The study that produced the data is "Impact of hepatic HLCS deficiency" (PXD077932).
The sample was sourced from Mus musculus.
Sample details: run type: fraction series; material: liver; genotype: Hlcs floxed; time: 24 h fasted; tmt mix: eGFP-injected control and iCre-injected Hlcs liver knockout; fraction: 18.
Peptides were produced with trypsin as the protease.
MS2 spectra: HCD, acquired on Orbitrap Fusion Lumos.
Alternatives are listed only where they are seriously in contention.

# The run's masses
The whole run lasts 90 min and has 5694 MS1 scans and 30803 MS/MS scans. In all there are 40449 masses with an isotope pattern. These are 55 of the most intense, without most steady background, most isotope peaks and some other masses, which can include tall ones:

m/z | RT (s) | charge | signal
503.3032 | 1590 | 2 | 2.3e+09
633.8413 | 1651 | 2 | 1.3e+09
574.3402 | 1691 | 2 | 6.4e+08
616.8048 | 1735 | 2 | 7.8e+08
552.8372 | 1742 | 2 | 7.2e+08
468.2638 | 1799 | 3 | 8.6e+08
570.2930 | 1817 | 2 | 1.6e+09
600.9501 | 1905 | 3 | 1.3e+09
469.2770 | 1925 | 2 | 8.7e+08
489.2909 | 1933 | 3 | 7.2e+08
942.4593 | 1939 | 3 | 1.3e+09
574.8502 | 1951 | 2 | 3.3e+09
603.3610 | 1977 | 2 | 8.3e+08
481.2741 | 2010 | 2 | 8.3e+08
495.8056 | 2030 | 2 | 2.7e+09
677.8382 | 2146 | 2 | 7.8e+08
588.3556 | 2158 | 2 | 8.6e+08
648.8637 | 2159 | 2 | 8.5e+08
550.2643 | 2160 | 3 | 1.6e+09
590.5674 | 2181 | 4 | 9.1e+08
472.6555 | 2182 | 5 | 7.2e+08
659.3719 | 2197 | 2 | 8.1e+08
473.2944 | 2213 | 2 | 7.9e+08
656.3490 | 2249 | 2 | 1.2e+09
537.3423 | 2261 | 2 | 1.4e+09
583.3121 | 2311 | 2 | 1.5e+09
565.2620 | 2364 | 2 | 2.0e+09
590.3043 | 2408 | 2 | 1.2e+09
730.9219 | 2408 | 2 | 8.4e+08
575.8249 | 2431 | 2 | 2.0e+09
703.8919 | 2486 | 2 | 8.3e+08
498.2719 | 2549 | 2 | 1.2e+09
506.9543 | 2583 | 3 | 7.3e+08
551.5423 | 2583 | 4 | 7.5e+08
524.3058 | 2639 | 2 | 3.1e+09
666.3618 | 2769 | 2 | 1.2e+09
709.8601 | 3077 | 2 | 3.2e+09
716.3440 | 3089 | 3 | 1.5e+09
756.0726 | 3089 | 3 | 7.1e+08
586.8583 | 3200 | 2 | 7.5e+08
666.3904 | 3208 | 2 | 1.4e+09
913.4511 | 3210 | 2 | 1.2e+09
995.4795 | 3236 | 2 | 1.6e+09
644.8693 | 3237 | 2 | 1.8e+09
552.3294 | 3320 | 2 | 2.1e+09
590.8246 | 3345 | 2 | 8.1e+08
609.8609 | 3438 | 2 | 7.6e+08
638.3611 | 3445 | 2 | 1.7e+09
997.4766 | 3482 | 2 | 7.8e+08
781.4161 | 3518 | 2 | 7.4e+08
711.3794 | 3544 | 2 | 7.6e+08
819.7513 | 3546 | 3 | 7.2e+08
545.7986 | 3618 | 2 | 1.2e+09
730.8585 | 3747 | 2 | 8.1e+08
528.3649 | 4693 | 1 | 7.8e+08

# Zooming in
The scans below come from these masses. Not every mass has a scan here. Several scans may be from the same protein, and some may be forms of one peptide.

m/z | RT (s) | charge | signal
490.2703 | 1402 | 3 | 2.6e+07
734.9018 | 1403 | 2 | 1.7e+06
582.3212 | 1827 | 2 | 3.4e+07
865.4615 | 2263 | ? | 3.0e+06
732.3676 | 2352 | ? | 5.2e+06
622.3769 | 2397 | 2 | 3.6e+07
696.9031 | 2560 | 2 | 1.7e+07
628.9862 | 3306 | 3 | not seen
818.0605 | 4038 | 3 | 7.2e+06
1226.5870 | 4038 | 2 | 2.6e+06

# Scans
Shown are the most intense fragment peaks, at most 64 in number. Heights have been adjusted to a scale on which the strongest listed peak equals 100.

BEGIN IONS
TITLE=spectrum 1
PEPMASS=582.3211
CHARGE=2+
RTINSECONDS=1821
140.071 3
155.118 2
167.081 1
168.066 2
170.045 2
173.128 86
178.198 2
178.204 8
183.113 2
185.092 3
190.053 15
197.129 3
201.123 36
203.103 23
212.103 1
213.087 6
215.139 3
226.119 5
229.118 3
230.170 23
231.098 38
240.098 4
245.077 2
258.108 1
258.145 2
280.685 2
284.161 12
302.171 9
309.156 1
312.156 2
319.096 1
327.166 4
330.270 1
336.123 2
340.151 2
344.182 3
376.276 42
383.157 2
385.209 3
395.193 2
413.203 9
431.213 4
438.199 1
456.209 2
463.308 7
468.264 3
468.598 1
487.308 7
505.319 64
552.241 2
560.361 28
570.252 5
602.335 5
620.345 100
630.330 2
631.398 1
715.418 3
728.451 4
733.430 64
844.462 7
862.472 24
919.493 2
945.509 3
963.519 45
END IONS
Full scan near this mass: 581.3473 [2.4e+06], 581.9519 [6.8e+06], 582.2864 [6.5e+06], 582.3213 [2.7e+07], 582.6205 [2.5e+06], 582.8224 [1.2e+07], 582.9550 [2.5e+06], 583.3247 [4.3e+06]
Peptide call: TVTEIDEK(tmt)
Est. probability: 99%
Source protein: Proteasome activator complex subunit 3 (Psme3, P61290)
Fragment annotation:
m/z 376.276: y1
m/z 505.319: y2
m/z 620.345: y3
m/z 733.430: y4
m/z 862.472: y5
m/z 963.519: y6
m/z 201.123: b2
m/z 302.171: b3
m/z 431.213: b4
m/z 487.308: y2-H2O
m/z 602.335: y3-H2O
m/z 715.418: y4-H2O
m/z 844.462: y5-H2O
m/z 945.509: y6-H2O
m/z 183.113: b2-H2O
m/z 284.161: b3-H2O
m/z 413.203: b4-H2O
m/z 173.128: a2
m/z 203.103: int(TE-CO)
m/z 213.087: int(TE-H2O)
m/z 229.118: int(ID)
m/z 231.098: int(TE)
m/z 245.077: int(DE)
m/z 344.182: int(TEI)
m/z 230.170: whole tag

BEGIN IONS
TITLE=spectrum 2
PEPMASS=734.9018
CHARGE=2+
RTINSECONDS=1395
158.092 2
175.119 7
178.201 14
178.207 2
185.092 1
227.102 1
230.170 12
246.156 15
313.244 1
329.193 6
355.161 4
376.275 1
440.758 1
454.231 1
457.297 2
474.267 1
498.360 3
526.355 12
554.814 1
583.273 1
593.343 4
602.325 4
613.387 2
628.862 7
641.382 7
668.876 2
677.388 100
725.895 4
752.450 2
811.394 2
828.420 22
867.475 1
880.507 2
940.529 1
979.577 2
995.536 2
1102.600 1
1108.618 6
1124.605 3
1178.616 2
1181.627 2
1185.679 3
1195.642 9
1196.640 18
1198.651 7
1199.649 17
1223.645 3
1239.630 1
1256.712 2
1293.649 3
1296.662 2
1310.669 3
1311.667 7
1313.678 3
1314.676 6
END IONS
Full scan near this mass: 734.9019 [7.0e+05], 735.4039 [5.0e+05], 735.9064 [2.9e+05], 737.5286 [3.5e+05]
Peptide call: DPAK(tmt)PEQVEAR
Est. probability: 99%
Source protein: Perilipin-3 (Plin3, Q9DBG5)
Fragment annotation:
m/z 175.119: y1
m/z 246.156: y2
m/z 474.267: y4
m/z 602.325: y5
m/z 828.420: y7
m/z 1185.679: y8
m/z 593.343: y8++
m/z 1256.712: y9
m/z 628.862: y9++
m/z 677.388: y10++
m/z 641.382: b4
m/z 867.475: b6
m/z 995.536: b7
m/z 1223.645: b9
m/z 158.092: y1-NH3
m/z 811.394: y7-NH3
m/z 668.876: y10-NH3++
m/z 185.092: a2
m/z 613.387: a4
m/z 725.895: precursor-H2O++
m/z 227.102: int(PE)
m/z 355.161: int(PEQ)
m/z 454.231: int(PEQV)
m/z 526.355: int(PAK(tmt))
m/z 583.273: int(PEQVE)
m/z 752.450: int(PAK(tmt)PE)
m/z 880.507: int(PAK(tmt)PEQ)
m/z 230.170: whole tag

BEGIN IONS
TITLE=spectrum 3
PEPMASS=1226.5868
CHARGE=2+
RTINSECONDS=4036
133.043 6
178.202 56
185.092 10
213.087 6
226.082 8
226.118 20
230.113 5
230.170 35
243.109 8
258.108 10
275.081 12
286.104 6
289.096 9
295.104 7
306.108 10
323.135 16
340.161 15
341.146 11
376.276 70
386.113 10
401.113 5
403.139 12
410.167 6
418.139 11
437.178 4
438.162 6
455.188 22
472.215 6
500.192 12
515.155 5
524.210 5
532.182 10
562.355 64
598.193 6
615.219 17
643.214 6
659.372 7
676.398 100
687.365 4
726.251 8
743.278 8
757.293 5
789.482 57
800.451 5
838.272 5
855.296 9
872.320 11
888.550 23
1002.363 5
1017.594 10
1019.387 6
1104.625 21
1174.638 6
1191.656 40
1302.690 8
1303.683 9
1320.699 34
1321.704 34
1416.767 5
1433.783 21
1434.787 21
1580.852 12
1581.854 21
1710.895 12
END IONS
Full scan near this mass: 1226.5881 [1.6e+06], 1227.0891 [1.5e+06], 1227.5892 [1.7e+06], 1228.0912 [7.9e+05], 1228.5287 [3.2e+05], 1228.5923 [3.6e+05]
Peptide call: DPQNC(cam)QEFLESSEVINWK(tmt)
Est. probability: 99%
Source protein: Glycine N-acyltransferase (Glyat, Q91XE0)
Fragment annotation:
m/z 376.276: y1
m/z 562.355: y2
m/z 676.398: y3
m/z 789.482: y4
m/z 888.550: y5
m/z 1017.594: y6
m/z 1104.625: y7
m/z 1191.656: y8
m/z 1320.699: y9
m/z 1433.783: y10
m/z 1580.852: y11
m/z 213.087: b2
m/z 341.146: b3
m/z 455.188: b4
m/z 615.219: b5
m/z 743.278: b6
m/z 872.320: b7
m/z 1019.387: b8
m/z 659.372: y3-NH3
m/z 1174.638: y8-NH3
m/z 1302.690: y9-H2O
m/z 1303.683: y9-NH3
m/z 1416.767: y10-NH3
m/z 323.135: b3-H2O
m/z 437.178: b4-H2O
m/z 438.162: b4-NH3
m/z 598.193: b5-NH3
m/z 726.251: b6-NH3
m/z 855.296: b7-NH3
m/z 1002.363: b8-NH3
m/z 185.092: a2
m/z 226.118: int(PQ)
m/z 230.113: int(QE-CO)
m/z 243.109: int(QN)
m/z 258.108: int(QE)
m/z 275.081: int(NC(cam))
m/z 289.096: int(C(cam)Q)
m/z 340.161: int(PQN)
m/z 403.139: int(QNC(cam))
m/z 418.139: int(C(cam)QE)
m/z 500.192: int(PQNC(cam))
m/z 532.182: int(NC(cam)QE)
m/z 757.293: int(PQNC(cam)QE)
m/z 133.043: C(cam) immonium
m/z 230.170: whole tag
m/z 1321.704: y9 isotope
m/z 1434.787: y10 isotope
m/z 1581.854: y11 isotope

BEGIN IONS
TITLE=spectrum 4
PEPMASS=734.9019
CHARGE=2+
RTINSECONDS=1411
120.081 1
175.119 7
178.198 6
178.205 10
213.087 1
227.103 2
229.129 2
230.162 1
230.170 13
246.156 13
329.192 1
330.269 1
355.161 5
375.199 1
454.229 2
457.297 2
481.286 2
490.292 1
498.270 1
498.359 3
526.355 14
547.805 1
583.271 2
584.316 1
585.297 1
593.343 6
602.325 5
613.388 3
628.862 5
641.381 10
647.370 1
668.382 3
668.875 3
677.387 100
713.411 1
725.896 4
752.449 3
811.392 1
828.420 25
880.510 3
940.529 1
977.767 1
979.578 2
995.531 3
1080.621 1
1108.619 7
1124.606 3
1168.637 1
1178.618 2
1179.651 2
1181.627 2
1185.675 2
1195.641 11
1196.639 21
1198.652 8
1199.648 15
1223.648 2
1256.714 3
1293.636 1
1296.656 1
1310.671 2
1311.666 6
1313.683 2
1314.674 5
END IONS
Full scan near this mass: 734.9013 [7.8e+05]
Same precursor as scan 2 and at about the same time. The peaks in common include that scan's y2, y5, y7, y8, y8++, y9, y9++ and y10++.
Peptide call: DPAK(tmt)PEQVEAR
Est. probability: 99%
Source protein: Perilipin-3 (Plin3, Q9DBG5)
Fragment annotation:
m/z 175.119: y1
m/z 246.156: y2
m/z 375.199: y3
m/z 602.325: y5
m/z 828.420: y7
m/z 1185.675: y8
m/z 593.343: y8++
m/z 1256.714: y9
m/z 628.862: y9++
m/z 677.387: y10++
m/z 213.087: b2
m/z 641.381: b4
m/z 995.531: b7
m/z 498.270: b7++
m/z 547.805: b8++
m/z 1223.648: b9
m/z 229.129: y2-NH3
m/z 584.316: y5-H2O
m/z 585.297: y5-NH3
m/z 811.392: y7-NH3
m/z 668.382: y10-H2O++
m/z 668.875: y10-NH3++
m/z 613.388: a4
m/z 725.896: precursor-H2O++
m/z 227.103: int(PE)
m/z 355.161: int(PEQ)
m/z 454.229: int(PEQV)
m/z 526.355: int(PAK(tmt))
m/z 583.271: int(PEQVE)
m/z 752.449: int(PAK(tmt)PE)
m/z 880.510: int(PAK(tmt)PEQ)
m/z 230.170: whole tag

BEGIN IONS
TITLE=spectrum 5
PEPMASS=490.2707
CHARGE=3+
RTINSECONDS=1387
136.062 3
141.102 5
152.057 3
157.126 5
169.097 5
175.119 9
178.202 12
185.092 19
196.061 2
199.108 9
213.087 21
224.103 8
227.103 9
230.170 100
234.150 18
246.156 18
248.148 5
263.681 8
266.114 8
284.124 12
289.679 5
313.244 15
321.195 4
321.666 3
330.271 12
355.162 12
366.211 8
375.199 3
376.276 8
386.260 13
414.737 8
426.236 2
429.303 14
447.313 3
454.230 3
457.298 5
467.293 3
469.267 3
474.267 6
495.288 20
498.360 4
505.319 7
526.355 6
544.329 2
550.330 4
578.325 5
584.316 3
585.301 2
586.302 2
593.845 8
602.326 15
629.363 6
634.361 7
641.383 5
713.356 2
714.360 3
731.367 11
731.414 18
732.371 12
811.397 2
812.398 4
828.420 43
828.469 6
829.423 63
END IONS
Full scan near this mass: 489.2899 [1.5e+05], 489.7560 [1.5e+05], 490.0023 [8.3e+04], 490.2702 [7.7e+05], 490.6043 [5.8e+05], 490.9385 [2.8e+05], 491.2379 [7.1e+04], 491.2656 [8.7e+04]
Same neutral mass as scan 4, in a different charge state and at about the same time. The peaks in common include scan 4's b2, b4, y1, y2, y3, y5 and y7.
Peptide call: DPAK(tmt)PEQVEAR
Est. probability: 99%
Source protein: Perilipin-3 (Plin3, Q9DBG5)
Fragment annotation:
m/z 175.119: y1
m/z 246.156: y2
m/z 375.199: y3
m/z 474.267: y4
m/z 602.326: y5
m/z 731.367: y6
m/z 828.420: y7
m/z 213.087: b2
m/z 284.124: b3
m/z 641.383: b4
m/z 321.195: b4++
m/z 584.316: y5-H2O
m/z 585.301: y5-NH3
m/z 713.356: y6-H2O
m/z 811.397: y7-NH3
m/z 266.114: b3-H2O
m/z 185.092: a2
m/z 355.162: int(PEQ)
m/z 454.230: int(PEQV)
m/z 526.355: int(PAK(tmt))
m/z 230.170: whole tag

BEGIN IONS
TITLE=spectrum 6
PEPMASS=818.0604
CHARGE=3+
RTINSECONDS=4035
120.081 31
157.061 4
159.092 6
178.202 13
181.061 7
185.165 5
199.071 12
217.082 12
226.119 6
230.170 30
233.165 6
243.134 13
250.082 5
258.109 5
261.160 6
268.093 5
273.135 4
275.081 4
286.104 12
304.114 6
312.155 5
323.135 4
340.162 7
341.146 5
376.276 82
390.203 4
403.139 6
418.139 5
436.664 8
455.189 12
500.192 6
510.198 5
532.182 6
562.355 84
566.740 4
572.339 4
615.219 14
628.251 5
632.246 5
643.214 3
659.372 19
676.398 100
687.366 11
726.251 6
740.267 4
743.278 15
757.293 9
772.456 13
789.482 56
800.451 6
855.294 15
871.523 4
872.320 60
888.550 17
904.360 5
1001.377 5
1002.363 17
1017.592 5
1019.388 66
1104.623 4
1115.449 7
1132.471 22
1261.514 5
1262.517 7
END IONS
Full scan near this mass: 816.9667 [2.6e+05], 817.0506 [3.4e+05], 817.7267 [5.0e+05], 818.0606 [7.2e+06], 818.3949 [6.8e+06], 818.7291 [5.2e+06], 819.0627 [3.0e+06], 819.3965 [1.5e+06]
The same neutral mass as scan 3, at another charge and at about the same time. Recurring here: scan 3's b8, y1, y2, y3, y4, y5, y6 and y7.
Peptide call: DPQNC(cam)QEFLESSEVINWK(tmt)
Est. probability: 99%
Source protein: Glycine N-acyltransferase (Glyat, Q91XE0)
Fragment annotation:
m/z 376.276: y1
m/z 562.355: y2
m/z 676.398: y3
m/z 789.482: y4
m/z 888.550: y5
m/z 1017.592: y6
m/z 1104.623: y7
m/z 341.146: b3
m/z 455.189: b4
m/z 615.219: b5
m/z 743.278: b6
m/z 872.320: b7
m/z 1019.388: b8
m/z 1132.471: b9
m/z 1261.514: b10
m/z 659.372: y3-NH3
m/z 772.456: y4-NH3
m/z 871.523: y5-NH3
m/z 323.135: b3-H2O
m/z 726.251: b6-NH3
m/z 855.294: b7-NH3
m/z 1001.377: b8-H2O
m/z 1002.363: b8-NH3
m/z 1115.449: b9-NH3
m/z 199.071: int(ES-H2O)
m/z 217.082: int(ES)
m/z 226.119: int(PQ)
m/z 233.165: int(FL-CO)
m/z 243.134: int(LE)
m/z 258.109: int(QE)
m/z 261.160: int(FL)
m/z 275.081: int(NC(cam))
m/z 286.104: int(ESS-H2O)
m/z 304.114: int(ESS)
m/z 340.162: int(PQN)
m/z 390.203: int(EFL)
m/z 403.139: int(QNC(cam))
m/z 418.139: int(C(cam)QE)
m/z 500.192: int(PQNC(cam))
m/z 532.182: int(NC(cam)QE)
m/z 628.251: int(PQNC(cam)Q)
m/z 757.293: int(PQNC(cam)QE)
m/z 120.081: F immonium
m/z 159.092: W immonium
m/z 230.170: whole tag
m/z 1262.517: b10 isotope

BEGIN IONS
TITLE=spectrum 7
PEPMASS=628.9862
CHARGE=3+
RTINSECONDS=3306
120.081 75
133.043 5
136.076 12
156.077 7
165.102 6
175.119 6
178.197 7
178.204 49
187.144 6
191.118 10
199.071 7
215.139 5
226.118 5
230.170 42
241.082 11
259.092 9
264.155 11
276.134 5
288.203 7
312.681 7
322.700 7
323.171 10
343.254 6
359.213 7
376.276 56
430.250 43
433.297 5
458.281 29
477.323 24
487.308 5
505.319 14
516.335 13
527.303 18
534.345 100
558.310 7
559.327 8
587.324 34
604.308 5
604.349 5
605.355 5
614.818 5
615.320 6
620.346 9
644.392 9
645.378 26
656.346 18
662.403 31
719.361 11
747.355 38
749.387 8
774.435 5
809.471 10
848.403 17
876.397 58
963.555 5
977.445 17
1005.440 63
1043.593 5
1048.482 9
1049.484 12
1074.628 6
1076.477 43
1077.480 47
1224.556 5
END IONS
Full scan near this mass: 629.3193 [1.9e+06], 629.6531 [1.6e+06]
Peptide call: (tmt)-LDEC(cam)EEAFQGTK(tmt)
Est. probability: 99%
Source protein: Proteasome activator complex subunit 3 (Psme3, P61290)
Fragment annotation:
m/z 376.276: y1
m/z 477.323: y2
m/z 534.345: y3
m/z 662.403: y4
m/z 809.471: y5
m/z 343.254: b1
m/z 458.281: b2
m/z 587.324: b3
m/z 747.355: b4
m/z 876.397: b5
m/z 1005.440: b6
m/z 1076.477: b7
m/z 516.335: y3-H2O
m/z 644.392: y4-H2O
m/z 645.378: y4-NH3
m/z 322.700: y4-H2O++
m/z 559.327: a3
m/z 719.361: a4
m/z 848.403: a5
m/z 977.445: a6
m/z 1048.482: a7
m/z 241.082: int(EE-H2O)
m/z 259.092: int(EE)
m/z 276.134: int(FQ)
m/z 120.081: F immonium
m/z 133.043: C(cam) immonium
m/z 230.170: whole tag
m/z 1077.480: b7 isotope

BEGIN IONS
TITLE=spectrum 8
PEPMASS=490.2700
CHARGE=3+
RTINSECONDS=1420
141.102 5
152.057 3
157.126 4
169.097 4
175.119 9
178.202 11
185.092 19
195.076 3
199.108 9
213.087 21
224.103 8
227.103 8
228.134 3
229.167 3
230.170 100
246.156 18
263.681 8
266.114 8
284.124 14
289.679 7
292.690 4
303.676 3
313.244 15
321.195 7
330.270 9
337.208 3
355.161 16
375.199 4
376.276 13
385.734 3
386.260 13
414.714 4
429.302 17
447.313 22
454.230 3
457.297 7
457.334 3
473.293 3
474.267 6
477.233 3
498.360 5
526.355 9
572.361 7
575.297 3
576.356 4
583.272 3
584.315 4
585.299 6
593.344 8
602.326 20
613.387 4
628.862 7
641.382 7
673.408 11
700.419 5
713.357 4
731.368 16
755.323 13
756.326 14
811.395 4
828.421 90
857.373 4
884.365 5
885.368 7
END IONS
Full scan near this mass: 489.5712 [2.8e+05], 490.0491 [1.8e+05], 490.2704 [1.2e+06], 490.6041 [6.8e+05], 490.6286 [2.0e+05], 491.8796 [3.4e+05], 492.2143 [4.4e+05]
Same neutral mass as scan 2, in a different charge state and at about the same time. Shared peaks include that scan's b4, y1, y2, y4, y5, y7, y8++ and y9++.
Peptide call: DPAK(tmt)PEQVEAR
Est. probability: 99%
Source protein: Perilipin-3 (Plin3, Q9DBG5)
Fragment annotation:
m/z 175.119: y1
m/z 246.156: y2
m/z 375.199: y3
m/z 474.267: y4
m/z 602.326: y5
m/z 731.368: y6
m/z 828.421: y7
m/z 414.714: y7++
m/z 593.344: y8++
m/z 628.862: y9++
m/z 213.087: b2
m/z 284.124: b3
m/z 641.382: b4
m/z 321.195: b4++
m/z 584.315: y5-H2O
m/z 585.299: y5-NH3
m/z 713.357: y6-H2O
m/z 811.395: y7-NH3
m/z 195.076: b2-H2O
m/z 266.114: b3-H2O
m/z 185.092: a2
m/z 613.387: a4
m/z 141.102: int(PA-CO)
m/z 169.097: int(PA)
m/z 199.108: int(PE-CO)
m/z 227.103: int(PE)
m/z 228.134: int(QV)
m/z 355.161: int(PEQ)
m/z 429.302: int(AK(tmt))
m/z 454.230: int(PEQV)
m/z 526.355: int(PAK(tmt))
m/z 583.272: int(PEQVE)
m/z 230.170: whole tag

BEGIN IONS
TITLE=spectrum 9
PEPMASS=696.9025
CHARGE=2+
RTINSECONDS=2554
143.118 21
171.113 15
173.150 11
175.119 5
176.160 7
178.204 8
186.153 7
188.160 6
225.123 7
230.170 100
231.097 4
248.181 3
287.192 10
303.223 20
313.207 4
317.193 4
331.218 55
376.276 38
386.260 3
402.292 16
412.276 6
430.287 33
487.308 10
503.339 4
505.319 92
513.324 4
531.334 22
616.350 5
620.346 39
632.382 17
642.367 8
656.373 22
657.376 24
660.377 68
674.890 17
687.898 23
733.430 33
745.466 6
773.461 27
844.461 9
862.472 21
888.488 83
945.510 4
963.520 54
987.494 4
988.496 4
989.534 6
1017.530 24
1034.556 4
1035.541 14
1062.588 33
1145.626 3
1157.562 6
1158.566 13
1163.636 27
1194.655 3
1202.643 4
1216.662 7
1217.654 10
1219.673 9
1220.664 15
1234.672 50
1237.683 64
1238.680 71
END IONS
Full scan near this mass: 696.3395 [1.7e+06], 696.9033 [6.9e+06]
Relative to scan 1, the neutral mass is about 229.16 Da heavier. The peaks in common include that scan's y1, y2, y3, y4, y5 and y6. Moved by the same mass: scan 1's b2 to 430.287, b3 to 531.334, b4 to 660.377.
Peptide call: (tmt)-TVTEIDEK(tmt)
Est. probability: 99%
Source protein: Proteasome activator complex subunit 3 (Psme3, P61290)
Fragment annotation:
m/z 376.276: y1
m/z 505.319: y2
m/z 620.346: y3
m/z 733.430: y4
m/z 862.472: y5
m/z 963.520: y6
m/z 1062.588: y7
m/z 331.218: b1
m/z 430.287: b2
m/z 531.334: b3
m/z 660.377: b4
m/z 773.461: b5
m/z 888.488: b6
m/z 1017.530: b7
m/z 487.308: y2-H2O
m/z 844.461: y5-H2O
m/z 945.510: y6-H2O
m/z 412.276: b2-H2O
m/z 513.324: b3-H2O
m/z 642.367: b4-H2O
m/z 303.223: a1
m/z 402.292: a2
m/z 503.339: a3
m/z 632.382: a4
m/z 745.466: a5
m/z 989.534: a7
m/z 687.898: precursor-H2O++
m/z 231.097: int(TE)
m/z 230.170: whole tag

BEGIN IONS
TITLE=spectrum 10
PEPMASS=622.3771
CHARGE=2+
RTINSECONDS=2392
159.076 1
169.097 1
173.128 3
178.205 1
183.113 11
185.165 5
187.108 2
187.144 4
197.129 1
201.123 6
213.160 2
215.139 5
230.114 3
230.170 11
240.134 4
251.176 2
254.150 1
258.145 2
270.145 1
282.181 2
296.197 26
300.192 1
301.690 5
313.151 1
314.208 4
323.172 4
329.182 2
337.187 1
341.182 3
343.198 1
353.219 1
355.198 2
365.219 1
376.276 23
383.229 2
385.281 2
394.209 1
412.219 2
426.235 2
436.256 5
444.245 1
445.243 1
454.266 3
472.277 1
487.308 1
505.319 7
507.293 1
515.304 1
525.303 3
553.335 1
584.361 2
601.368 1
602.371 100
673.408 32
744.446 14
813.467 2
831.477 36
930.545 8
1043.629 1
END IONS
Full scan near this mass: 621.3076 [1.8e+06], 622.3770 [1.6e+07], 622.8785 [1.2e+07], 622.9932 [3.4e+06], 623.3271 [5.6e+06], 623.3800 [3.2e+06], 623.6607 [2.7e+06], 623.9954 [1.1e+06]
Peptide call: VTLVSAAPEK(tmt)
Est. probability: 99%
Source protein: Acyl-coenzyme A thioesterase 13 (Acot13, Q9CQR4)
Fragment annotation:
m/z 376.276: y1
m/z 505.319: y2
m/z 602.371: y3
m/z 673.408: y4
m/z 744.446: y5
m/z 831.477: y6
m/z 930.545: y7
m/z 1043.629: y8
m/z 201.123: b2
m/z 314.208: b3
m/z 487.308: y2-H2O
m/z 584.361: y3-H2O
m/z 813.467: y6-H2O
m/z 183.113: b2-H2O
m/z 296.197: b3-H2O
m/z 553.335: b6-H2O
m/z 173.128: a2
m/z 159.076: int(SA)
m/z 169.097: int(AP)
m/z 185.165: int(LV-CO)
m/z 187.108: int(VS)
m/z 187.144: int(TL-CO)
m/z 197.129: int(TL-H2O)
m/z 213.160: int(LV)
m/z 215.139: int(TL)
m/z 230.114: int(SAA)
m/z 240.134: int(AAP)
m/z 258.145: int(VSA)
m/z 282.181: int(LVS-H2O)
m/z 300.192: int(LVS)
m/z 329.182: int(VSAA)
m/z 230.170: whole tag

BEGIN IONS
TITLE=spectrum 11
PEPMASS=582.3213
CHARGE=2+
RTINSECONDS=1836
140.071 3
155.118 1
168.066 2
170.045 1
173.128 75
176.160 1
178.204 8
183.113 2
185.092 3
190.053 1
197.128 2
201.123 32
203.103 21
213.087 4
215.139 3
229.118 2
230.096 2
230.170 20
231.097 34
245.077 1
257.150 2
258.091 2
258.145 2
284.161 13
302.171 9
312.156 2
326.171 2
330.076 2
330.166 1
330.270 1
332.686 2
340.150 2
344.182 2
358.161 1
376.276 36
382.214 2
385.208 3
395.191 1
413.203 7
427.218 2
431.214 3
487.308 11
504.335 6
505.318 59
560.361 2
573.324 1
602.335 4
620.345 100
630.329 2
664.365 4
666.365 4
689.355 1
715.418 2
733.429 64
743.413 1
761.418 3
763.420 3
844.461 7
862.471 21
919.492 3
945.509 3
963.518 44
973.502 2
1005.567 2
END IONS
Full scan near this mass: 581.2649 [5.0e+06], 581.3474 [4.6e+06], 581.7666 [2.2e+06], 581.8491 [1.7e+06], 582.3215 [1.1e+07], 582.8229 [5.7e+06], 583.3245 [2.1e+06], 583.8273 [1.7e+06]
The same precursor as scan 1 and at about the same time. The peaks in common include that scan's b3, b4, y1, y2, y3, y4, y5 and y6.
Peptide call: TVTEIDEK(tmt)
Est. probability: 99%
Source protein: Proteasome activator complex subunit 3 (Psme3, P61290)
Fragment annotation:
m/z 376.276: y1
m/z 505.318: y2
m/z 620.345: y3
m/z 733.429: y4
m/z 862.471: y5
m/z 963.518: y6
m/z 201.123: b2
m/z 302.171: b3
m/z 431.214: b4
m/z 487.308: y2-H2O
m/z 602.335: y3-H2O
m/z 715.418: y4-H2O
m/z 844.461: y5-H2O
m/z 945.509: y6-H2O
m/z 183.113: b2-H2O
m/z 284.161: b3-H2O
m/z 413.203: b4-H2O
m/z 173.128: a2
m/z 203.103: int(TE-CO)
m/z 213.087: int(TE-H2O)
m/z 229.118: int(ID)
m/z 231.097: int(TE)
m/z 245.077: int(DE)
m/z 312.156: int(VTE-H2O)
m/z 326.171: int(TEI-H2O)
m/z 330.166: int(VTE)
m/z 340.150: int(EID-H2O)
m/z 344.182: int(TEI)
m/z 358.161: int(EID)
m/z 230.170: whole tag

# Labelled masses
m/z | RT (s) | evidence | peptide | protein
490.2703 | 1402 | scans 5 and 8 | DPAK(tmt)PEQVEAR | Plin3
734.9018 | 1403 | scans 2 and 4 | DPAK(tmt)PEQVEAR | Plin3
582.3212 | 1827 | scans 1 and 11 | TVTEIDEK(tmt) | Psme3
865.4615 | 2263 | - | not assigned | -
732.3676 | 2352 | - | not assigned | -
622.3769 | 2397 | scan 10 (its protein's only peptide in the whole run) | VTLVSAAPEK(tmt) | Acot13 (rests on one peptide)
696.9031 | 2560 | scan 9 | (tmt)-TVTEIDEK(tmt) | Psme3
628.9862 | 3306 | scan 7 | (tmt)-LDEC(cam)EEAFQGTK(tmt) | Psme3
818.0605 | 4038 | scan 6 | DPQNC(cam)QEFLESSEVINWK(tmt) | Glyat
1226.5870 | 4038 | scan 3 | DPQNC(cam)QEFLESSEVINWK(tmt) | Glyat

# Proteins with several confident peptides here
- Scans 1, 7, 9 and 11: 2 peptides of Proteasome activator complex subunit 3 (Psme3, P61290). These scans cover residues 89-100 and 205-212 of its 254 residues.